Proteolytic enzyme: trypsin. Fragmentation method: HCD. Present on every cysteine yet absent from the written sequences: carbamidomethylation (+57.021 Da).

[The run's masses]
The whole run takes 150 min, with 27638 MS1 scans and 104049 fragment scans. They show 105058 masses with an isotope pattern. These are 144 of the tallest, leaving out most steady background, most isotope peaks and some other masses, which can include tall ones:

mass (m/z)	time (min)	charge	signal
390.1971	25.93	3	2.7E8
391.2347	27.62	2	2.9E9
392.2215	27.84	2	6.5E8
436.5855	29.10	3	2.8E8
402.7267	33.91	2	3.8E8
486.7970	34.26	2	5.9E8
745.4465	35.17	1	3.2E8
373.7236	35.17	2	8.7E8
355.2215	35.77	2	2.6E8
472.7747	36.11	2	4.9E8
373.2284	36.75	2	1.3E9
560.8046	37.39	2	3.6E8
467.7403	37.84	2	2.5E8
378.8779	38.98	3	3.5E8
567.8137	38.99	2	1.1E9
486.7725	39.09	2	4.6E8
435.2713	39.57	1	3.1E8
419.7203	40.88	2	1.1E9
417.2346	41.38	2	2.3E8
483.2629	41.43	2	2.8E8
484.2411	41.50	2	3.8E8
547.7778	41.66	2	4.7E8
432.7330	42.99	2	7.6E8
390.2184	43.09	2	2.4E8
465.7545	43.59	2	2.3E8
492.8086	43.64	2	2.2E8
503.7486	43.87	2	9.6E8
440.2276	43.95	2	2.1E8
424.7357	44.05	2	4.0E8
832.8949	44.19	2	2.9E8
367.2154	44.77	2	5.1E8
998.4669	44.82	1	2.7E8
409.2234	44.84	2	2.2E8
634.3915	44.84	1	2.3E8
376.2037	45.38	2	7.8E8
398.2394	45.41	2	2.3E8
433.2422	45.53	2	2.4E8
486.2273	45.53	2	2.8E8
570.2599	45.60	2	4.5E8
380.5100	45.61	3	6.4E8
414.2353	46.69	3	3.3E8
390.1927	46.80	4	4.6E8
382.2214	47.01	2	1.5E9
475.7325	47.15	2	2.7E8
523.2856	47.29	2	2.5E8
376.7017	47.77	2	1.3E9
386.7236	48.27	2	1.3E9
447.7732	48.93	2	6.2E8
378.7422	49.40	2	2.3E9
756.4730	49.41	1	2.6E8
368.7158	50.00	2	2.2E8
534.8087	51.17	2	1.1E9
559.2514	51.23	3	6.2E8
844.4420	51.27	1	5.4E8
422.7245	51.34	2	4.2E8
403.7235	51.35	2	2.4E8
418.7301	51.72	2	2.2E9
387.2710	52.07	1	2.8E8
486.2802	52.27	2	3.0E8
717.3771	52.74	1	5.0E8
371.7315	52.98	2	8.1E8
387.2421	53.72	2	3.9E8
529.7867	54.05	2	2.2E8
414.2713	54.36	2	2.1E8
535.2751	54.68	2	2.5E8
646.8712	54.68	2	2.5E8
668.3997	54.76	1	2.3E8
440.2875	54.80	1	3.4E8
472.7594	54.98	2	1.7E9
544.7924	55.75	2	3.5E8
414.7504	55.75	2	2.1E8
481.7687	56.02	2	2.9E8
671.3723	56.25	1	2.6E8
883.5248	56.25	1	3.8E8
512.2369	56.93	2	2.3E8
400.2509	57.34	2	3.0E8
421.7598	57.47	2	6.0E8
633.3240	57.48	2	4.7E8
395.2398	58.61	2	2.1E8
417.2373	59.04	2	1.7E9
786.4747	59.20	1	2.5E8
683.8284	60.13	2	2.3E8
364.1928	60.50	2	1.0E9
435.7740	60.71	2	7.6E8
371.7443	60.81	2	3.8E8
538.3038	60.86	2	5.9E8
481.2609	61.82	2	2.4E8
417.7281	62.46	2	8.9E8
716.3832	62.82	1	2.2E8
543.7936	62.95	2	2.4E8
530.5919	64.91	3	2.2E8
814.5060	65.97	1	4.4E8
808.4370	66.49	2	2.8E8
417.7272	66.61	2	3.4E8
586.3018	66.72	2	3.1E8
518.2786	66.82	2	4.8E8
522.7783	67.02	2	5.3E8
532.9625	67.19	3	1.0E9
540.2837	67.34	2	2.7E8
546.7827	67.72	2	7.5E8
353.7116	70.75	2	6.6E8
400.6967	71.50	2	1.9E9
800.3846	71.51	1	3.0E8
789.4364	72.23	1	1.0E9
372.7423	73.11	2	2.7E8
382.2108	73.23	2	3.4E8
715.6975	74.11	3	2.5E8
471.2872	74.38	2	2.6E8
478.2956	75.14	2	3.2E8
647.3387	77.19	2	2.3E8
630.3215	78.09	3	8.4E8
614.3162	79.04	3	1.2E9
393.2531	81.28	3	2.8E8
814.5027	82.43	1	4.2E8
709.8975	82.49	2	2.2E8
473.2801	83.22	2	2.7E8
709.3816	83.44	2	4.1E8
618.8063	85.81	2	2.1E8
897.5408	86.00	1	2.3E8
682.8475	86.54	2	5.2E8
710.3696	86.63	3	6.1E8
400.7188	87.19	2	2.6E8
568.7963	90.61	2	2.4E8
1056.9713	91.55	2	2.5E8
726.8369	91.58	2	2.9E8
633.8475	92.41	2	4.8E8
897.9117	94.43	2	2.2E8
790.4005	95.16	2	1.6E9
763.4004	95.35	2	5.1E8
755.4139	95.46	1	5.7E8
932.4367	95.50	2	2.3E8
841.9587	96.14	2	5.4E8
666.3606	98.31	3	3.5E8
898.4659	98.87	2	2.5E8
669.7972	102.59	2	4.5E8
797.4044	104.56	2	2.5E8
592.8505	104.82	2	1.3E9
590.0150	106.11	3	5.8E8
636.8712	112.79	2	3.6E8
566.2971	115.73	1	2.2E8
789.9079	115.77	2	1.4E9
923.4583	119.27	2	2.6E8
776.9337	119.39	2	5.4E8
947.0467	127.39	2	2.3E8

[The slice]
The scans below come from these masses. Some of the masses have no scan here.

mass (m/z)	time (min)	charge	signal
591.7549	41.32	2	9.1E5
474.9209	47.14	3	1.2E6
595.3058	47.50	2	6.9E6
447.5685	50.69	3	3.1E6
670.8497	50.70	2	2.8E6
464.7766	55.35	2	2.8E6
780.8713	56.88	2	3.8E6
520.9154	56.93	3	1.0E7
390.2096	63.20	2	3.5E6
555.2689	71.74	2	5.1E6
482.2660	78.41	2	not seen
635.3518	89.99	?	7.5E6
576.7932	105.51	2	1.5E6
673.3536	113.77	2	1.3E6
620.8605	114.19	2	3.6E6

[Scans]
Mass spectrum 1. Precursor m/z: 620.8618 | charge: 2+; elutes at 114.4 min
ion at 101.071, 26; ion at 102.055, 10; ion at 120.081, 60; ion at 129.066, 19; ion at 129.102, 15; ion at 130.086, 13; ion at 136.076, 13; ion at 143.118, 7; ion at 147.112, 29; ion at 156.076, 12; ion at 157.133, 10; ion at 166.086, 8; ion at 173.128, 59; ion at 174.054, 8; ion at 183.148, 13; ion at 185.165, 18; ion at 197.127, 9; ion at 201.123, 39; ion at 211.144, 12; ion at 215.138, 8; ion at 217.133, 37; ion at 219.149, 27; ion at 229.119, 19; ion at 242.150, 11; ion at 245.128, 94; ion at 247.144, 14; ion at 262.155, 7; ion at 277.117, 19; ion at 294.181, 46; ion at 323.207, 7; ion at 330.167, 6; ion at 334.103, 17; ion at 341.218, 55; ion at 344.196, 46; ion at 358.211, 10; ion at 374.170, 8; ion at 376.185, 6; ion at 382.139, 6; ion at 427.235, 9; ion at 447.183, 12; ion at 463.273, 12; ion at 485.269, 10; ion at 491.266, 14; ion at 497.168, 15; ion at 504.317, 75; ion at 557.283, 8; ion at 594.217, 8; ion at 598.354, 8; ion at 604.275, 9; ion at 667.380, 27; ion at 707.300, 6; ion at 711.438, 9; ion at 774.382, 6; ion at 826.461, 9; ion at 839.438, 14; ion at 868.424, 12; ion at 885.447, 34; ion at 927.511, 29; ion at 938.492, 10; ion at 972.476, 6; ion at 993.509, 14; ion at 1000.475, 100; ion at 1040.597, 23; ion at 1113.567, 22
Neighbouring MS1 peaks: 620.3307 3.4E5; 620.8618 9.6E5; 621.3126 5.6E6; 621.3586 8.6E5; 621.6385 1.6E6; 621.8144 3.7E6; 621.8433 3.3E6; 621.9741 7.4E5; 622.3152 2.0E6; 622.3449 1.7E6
Annotated peaks:
129.102 → y1-H2O
130.086 → y1-NH3
147.112 → y1
173.128 → a2
201.123 → b2
323.207 → y3-H2O
330.167 → ITD internal
341.218 → y3
485.269 → y5
598.354 → y6
711.438 → y7
826.461 → y8
927.511 → y9
1040.597 → y10
Best match: SIITDLLGSPPK (prob. 99%)

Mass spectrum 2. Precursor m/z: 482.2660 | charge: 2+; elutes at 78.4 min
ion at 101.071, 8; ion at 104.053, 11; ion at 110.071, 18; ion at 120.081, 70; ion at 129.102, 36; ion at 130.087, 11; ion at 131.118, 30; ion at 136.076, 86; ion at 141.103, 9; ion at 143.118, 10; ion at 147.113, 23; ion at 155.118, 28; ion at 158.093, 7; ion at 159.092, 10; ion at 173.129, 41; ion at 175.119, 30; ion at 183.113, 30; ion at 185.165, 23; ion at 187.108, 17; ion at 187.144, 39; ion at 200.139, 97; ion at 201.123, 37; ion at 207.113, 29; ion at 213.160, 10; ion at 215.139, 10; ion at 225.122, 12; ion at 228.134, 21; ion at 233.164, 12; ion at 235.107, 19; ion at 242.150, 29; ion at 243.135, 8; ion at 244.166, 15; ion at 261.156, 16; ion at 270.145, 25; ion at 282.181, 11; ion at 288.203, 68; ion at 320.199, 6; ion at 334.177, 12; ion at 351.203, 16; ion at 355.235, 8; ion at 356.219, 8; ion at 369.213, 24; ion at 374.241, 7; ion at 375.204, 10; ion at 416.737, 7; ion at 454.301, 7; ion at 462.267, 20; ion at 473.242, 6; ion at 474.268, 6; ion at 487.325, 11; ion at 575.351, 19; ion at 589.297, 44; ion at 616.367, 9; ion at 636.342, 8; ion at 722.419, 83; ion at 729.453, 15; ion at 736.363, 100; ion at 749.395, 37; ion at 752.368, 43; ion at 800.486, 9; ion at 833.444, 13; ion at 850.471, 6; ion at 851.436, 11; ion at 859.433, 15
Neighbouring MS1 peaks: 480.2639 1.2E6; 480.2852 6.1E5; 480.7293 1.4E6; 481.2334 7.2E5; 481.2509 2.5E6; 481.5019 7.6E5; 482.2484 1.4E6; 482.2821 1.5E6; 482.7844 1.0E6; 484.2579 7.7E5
Annotated peaks:
101.071 → immonium Q
120.081 → immonium F
158.093 → y1-NH3
175.119 → y1
187.144 → a2
215.139 → b2
288.203 → y2
375.204 → y6++
473.242 → b4-NH3
474.268 → y4
749.395 → y6
Best match: TIFQDALR (prob. 45%); else TLCKSLNK (prob. 15%)
The fragments do not clearly separate these candidates.

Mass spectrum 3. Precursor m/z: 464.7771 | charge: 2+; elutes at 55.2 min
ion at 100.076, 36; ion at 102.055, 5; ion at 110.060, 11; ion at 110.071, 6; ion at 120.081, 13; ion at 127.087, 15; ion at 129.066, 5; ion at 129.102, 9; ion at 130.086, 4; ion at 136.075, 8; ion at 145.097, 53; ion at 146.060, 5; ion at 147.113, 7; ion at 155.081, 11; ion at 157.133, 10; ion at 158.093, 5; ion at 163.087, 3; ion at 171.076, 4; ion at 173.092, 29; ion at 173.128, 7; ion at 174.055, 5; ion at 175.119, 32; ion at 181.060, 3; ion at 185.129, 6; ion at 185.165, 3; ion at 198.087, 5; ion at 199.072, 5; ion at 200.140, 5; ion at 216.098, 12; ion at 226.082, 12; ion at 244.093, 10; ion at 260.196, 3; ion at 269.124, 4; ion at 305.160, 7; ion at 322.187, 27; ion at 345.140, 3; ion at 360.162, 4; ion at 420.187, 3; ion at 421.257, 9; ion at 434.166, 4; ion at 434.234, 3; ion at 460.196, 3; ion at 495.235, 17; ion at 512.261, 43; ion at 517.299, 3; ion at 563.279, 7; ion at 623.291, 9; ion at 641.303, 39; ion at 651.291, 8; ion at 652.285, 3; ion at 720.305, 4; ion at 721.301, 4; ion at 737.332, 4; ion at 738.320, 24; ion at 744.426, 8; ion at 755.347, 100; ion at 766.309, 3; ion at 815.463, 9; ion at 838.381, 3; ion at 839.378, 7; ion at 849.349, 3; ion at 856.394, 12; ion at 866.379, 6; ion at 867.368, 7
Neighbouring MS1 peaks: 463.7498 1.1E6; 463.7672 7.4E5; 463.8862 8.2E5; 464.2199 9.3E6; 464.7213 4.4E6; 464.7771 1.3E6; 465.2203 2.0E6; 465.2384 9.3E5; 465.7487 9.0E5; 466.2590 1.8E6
Annotated peaks:
102.055 → immonium E
129.102 → y1-H2O
130.086 → y1-NH3
147.113 → y1
157.133 → a2
185.129 → b2
260.196 → y2
517.299 → y4
744.426 → y6
815.463 → y7
Best match: IANIEQIK (prob. 90%)

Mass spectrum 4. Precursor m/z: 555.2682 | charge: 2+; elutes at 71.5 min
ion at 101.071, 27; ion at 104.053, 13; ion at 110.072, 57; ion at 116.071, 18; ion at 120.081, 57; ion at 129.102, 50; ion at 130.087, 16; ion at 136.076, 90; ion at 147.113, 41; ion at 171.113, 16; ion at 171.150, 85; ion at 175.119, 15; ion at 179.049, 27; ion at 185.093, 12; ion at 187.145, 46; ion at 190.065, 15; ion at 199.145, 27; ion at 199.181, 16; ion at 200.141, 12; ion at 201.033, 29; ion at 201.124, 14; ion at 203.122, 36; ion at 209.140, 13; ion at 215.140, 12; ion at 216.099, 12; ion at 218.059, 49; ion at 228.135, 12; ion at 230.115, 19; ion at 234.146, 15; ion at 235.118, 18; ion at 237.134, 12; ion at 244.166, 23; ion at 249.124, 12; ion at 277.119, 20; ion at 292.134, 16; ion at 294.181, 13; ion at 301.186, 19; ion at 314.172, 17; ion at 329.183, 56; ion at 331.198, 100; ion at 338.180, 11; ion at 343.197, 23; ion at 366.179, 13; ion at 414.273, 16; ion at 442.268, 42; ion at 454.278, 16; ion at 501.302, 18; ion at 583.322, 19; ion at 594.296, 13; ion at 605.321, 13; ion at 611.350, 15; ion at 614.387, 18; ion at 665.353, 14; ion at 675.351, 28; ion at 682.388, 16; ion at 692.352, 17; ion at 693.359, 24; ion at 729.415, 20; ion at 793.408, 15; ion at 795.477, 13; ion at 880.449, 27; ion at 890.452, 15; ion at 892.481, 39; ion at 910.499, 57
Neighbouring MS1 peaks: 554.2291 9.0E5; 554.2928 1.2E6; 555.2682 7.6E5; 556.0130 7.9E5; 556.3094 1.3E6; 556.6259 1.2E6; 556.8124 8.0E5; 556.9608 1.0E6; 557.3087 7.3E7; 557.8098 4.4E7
Annotated peaks:
129.102 → y1-H2O
130.087 → y1-NH3
136.076 → immonium Y
147.113 → y1
190.065 → a2
218.059 → b2
234.146 → y2
314.172 → y3-NH3
331.198 → y3
501.302 → y5
614.387 → y6
729.415 → y7
892.481 → y8
Best match: GCYDIGLPSK (prob. 99%)

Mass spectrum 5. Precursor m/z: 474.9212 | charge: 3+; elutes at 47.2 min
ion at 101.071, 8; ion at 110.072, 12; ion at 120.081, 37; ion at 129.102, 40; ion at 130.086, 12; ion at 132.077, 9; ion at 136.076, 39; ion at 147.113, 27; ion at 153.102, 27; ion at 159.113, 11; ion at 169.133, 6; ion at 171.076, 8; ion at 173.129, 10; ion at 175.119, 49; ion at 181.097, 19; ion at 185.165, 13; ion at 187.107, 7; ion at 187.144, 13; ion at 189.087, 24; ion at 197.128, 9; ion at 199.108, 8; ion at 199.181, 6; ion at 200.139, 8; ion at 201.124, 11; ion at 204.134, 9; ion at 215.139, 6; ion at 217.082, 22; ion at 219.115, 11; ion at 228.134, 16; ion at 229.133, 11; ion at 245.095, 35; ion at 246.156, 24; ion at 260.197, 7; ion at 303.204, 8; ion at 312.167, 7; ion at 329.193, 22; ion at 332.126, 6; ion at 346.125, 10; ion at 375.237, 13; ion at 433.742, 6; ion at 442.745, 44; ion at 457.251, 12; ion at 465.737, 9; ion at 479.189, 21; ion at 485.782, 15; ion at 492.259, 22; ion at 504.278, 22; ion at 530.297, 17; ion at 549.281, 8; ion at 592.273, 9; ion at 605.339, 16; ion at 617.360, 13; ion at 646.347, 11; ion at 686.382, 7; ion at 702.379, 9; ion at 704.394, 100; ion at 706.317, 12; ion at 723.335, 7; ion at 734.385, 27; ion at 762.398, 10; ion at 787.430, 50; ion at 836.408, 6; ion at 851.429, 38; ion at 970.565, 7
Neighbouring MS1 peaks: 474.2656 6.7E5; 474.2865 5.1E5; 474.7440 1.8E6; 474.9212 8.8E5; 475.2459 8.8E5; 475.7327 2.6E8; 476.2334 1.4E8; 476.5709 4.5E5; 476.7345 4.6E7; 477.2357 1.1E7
Annotated peaks:
129.102 → y1-H2O
130.086 → y1-NH3
136.076 → immonium Y
147.113 → y1
171.076 → b2-H2O
189.087 → b2
485.782 → y9++
549.281 → y5
646.347 → y6
970.565 → y9
Best match: TSTYPVKPLDSSK (prob. 75%)

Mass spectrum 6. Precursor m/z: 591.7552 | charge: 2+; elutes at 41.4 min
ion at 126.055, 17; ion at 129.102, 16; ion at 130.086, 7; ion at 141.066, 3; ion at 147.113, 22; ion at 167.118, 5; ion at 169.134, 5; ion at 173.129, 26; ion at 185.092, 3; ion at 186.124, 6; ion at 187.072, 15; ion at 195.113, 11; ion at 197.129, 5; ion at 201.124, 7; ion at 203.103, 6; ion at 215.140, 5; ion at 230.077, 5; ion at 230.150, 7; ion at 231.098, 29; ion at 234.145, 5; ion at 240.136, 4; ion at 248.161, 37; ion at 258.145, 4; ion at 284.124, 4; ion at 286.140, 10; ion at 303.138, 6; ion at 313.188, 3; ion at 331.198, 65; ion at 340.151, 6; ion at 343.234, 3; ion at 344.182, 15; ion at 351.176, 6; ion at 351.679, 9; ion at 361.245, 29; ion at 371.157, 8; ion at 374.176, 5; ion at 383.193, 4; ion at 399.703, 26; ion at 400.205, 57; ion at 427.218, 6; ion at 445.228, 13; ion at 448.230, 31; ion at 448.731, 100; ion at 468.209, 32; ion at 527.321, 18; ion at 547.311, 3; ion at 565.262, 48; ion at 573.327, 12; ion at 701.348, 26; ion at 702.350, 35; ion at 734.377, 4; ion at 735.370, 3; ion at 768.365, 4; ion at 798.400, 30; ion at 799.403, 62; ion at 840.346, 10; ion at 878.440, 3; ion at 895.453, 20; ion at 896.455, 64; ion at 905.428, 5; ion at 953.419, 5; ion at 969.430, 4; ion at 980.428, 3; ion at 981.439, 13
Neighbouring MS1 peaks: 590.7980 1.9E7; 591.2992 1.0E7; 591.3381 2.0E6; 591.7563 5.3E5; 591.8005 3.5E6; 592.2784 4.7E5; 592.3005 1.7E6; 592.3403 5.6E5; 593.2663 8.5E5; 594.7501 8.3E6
Annotated peaks:
230.077 → b2
468.209 → y8-H2O++
840.346 → y7
953.419 → y8
Best match: NDIDDNSAYR (prob. 60%)
Likely interfering peptide: ADVPPPSADPSK (2+, m/z 590.80): y1 147.113, b2 187.072, y2 234.145, b3 286.140, y3 331.198, b4 383.193, y7 701.348, b8 735.370, y8 798.400, y9 895.453

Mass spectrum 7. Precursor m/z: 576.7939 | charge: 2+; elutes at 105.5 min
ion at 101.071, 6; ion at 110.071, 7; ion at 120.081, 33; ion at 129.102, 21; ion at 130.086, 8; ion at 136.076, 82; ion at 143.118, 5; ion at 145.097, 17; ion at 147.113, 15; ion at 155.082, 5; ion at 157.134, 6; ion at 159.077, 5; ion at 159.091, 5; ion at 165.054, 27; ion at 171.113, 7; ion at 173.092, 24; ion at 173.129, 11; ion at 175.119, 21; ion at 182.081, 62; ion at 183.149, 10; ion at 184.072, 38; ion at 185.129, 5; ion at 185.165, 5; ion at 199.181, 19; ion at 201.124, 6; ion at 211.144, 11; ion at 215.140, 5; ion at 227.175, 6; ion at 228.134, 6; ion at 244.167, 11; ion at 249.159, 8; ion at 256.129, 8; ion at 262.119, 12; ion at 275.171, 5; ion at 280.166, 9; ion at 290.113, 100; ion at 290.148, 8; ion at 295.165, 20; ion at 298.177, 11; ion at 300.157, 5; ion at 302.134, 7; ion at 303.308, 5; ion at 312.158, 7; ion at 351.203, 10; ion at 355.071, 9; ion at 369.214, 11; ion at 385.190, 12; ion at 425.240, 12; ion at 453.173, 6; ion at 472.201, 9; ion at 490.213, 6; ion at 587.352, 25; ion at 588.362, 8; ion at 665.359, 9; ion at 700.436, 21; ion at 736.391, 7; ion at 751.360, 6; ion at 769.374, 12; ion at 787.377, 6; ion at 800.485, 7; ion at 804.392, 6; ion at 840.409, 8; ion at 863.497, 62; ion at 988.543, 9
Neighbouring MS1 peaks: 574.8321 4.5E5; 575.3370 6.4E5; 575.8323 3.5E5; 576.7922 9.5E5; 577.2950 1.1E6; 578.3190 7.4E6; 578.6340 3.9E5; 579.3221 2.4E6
Annotated peaks:
136.076 → immonium Y
145.097 → a2
155.082 → b2-H2O
173.092 → b2
182.081 → y1
280.166 → PLS-H2O internal
295.165 → y2
298.177 → PLS internal
302.134 → b3
369.214 → PLSA internal
472.201 → b5-H2O
490.213 → b5
769.374 → b8-H2O
787.377 → b8
840.409 → b9-H2O
Best match: TAESTPLSALY (prob. 99%)

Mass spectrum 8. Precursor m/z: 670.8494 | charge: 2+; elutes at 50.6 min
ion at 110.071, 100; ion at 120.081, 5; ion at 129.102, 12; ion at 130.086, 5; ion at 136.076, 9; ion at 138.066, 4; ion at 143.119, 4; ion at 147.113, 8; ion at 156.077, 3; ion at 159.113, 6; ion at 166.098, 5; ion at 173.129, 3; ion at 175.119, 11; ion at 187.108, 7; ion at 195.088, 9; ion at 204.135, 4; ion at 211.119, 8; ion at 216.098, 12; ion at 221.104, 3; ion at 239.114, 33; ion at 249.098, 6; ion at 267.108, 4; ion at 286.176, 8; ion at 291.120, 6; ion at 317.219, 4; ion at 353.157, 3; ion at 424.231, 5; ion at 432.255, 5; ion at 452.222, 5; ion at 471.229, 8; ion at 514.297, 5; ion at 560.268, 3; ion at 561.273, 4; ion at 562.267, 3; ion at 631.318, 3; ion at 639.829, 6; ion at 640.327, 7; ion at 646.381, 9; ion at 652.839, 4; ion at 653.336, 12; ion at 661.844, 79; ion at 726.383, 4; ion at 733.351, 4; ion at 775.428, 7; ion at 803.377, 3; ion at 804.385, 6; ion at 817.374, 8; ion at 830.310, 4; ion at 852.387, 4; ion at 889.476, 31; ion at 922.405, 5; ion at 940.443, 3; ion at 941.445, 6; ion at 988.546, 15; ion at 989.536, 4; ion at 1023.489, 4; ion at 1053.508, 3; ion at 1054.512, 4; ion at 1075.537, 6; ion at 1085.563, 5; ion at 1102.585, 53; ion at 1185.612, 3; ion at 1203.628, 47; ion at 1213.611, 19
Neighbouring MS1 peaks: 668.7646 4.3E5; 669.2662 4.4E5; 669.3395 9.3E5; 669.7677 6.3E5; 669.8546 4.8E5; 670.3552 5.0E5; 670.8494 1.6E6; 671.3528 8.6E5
Annotated peaks:
110.071 → immonium H
175.119 → y1
211.119 → a2
216.098 → TN internal
221.104 → b2-H2O
239.114 → b2
353.157 → b3
424.231 → a4
432.255 → y4
452.222 → b4
646.381 → y6
661.844 → prec-H2O++
775.428 → y7
889.476 → y8
988.546 → y9
1053.508 → b10
1054.512 → b10 iso1
1085.563 → y10-NH3
1102.585 → y10
1185.612 → y11-H2O
1203.628 → y11
Best match: HTNVNETLSGLR (prob. 99%)

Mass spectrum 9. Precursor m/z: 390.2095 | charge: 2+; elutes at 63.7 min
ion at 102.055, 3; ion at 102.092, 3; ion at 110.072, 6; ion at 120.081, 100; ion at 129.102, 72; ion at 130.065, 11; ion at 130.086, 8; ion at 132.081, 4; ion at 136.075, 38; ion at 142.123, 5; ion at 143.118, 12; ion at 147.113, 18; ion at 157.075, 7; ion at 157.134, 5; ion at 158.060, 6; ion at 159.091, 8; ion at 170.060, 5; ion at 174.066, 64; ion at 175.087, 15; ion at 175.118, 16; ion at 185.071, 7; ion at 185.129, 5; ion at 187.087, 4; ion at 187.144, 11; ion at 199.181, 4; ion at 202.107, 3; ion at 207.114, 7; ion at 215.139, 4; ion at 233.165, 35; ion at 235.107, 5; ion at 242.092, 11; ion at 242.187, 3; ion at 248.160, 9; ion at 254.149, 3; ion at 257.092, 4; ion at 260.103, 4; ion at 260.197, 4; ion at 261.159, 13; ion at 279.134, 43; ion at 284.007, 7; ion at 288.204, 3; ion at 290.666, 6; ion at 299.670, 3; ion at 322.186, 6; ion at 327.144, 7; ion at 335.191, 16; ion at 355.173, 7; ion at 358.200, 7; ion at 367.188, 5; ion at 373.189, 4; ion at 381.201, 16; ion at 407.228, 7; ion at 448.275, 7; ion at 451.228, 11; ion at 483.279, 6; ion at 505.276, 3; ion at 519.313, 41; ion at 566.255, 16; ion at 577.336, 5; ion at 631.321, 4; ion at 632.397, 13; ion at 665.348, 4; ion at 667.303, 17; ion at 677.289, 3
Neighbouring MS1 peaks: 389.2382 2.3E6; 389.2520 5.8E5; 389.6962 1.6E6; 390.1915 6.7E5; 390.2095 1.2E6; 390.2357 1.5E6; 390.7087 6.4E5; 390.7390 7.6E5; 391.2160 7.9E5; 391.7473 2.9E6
Annotated peaks: none made
Best match: unassigned

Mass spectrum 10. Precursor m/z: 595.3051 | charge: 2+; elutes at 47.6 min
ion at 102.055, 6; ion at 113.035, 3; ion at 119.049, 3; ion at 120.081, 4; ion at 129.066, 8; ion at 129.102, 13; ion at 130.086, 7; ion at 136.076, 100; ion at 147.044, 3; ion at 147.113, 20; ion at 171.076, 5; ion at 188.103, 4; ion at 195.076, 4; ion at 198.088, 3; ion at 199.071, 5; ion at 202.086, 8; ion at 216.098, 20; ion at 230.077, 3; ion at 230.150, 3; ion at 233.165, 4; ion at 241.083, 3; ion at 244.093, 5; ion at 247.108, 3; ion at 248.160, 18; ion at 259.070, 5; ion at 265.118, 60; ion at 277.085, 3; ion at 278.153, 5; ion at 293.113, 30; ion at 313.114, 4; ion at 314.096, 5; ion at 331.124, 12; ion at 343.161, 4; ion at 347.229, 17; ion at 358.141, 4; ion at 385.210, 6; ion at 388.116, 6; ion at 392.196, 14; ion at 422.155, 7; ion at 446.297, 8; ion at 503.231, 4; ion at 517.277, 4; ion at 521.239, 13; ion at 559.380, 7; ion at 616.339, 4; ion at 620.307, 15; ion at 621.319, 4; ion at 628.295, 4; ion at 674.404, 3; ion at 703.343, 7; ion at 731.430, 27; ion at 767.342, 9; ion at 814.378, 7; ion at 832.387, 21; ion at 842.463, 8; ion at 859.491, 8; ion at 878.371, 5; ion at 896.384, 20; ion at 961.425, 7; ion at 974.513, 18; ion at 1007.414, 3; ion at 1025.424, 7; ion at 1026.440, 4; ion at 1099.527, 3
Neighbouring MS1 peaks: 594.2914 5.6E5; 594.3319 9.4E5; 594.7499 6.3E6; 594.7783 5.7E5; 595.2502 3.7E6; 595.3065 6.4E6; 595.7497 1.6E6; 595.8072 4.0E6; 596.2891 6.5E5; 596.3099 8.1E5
Annotated peaks:
129.102 → y1-H2O
130.086 → y1-NH3
147.113 → y1
188.103 → a2
198.088 → b2-H2O
199.071 → b2-NH3
216.098 → b2
230.150 → y2-H2O
248.160 → y2
313.114 → b3-H2O
314.096 → b3-NH3
331.124 → b3
347.229 → y3
385.210 → GDLV internal
446.297 → y4
559.380 → y5
674.404 → y6
731.430 → y7
842.463 → y8-NH3
859.491 → y8
974.513 → y9
Best match: TNDQGDLVVTK (prob. 99%)

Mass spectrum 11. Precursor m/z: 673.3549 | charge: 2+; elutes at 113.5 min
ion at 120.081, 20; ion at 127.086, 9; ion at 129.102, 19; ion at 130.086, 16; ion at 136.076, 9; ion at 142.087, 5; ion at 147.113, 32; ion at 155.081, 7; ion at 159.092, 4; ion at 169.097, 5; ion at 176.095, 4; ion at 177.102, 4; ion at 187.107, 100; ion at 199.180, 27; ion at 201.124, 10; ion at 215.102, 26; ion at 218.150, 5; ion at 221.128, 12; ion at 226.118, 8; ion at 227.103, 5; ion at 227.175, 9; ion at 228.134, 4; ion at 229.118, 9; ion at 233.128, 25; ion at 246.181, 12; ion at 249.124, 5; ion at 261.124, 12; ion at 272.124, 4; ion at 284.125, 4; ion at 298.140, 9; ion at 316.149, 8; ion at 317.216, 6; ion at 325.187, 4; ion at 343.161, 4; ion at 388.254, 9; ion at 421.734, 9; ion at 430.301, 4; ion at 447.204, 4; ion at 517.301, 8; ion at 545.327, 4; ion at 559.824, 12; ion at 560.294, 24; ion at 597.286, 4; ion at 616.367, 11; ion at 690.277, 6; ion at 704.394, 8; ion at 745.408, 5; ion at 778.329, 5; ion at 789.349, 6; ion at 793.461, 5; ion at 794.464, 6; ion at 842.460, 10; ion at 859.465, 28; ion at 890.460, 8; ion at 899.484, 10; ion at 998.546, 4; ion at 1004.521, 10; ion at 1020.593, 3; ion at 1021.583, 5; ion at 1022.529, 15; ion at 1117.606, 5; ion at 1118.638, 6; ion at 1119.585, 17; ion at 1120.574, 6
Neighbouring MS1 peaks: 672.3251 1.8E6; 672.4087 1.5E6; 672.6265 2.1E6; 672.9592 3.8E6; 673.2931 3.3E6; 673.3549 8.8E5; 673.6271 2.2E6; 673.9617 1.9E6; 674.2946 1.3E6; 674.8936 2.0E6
Annotated peaks:
159.092 → immonium W
201.124 → a2
229.118 → b2
704.394 → y6
890.460 → y7
1004.521 → y8
1117.606 → y9
Best match: DIINWTIVSER (prob. 75%)

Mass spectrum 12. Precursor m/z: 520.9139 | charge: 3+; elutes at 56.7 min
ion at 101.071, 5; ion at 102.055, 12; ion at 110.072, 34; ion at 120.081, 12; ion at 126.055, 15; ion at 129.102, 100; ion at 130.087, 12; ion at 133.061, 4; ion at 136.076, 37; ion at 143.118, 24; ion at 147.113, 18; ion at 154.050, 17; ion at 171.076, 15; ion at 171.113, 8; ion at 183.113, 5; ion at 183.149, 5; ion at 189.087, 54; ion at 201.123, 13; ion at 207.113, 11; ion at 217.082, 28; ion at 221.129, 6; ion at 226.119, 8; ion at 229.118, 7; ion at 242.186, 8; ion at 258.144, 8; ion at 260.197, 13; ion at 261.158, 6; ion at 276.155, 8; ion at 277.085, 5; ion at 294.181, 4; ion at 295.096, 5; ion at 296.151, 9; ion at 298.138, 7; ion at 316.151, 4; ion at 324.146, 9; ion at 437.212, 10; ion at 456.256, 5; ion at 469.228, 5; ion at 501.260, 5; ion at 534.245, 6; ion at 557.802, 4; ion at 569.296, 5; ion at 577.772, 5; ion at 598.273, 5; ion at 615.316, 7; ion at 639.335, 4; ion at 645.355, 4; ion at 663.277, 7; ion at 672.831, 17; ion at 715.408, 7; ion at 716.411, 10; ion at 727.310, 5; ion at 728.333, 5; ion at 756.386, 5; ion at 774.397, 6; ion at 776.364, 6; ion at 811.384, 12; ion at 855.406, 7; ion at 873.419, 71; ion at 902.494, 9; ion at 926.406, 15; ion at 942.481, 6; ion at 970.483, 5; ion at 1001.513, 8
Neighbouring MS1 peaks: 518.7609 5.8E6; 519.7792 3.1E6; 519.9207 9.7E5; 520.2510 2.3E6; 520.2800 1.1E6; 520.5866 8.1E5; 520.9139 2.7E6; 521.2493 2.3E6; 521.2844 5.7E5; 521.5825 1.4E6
Annotated peaks:
102.055 → immonium E
129.102 → y1-H2O
130.087 → y1-NH3
147.113 → y1
189.087 → a2
217.082 → b2
258.144 → y2-H2O
276.155 → y2
437.212 → y7++
469.228 → PLEE internal
501.260 → y8++
534.245 → y4
557.802 → y9++
598.273 → PLEEE internal
615.316 → y10++
663.277 → y5
672.831 → y11++
727.310 → PLEEEE internal
776.364 → y6
855.406 → y7-H2O
873.419 → y7
1001.513 → y8
Best match: SEDDLKPLEEEEK (prob. 99%)

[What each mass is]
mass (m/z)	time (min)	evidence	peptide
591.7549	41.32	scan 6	NDIDDNSAYR (uncertain)
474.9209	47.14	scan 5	TSTYPVKPLDSSK (uncertain)
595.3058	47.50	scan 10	TNDQGDLVVTK
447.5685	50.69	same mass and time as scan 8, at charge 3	HTNVNETLSGLR
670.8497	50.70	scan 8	HTNVNETLSGLR
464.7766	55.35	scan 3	IANIEQIK
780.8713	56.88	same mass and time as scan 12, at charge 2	SEDDLKPLEEEEK
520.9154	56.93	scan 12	SEDDLKPLEEEEK
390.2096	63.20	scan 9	unlabelled
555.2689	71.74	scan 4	GCYDIGLPSK
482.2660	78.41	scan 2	TIFQDALR (only a guess)
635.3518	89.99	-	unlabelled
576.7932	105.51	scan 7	TAESTPLSALY
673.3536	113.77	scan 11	DIINWTIVSER (uncertain)
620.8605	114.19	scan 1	SIITDLLGSPPK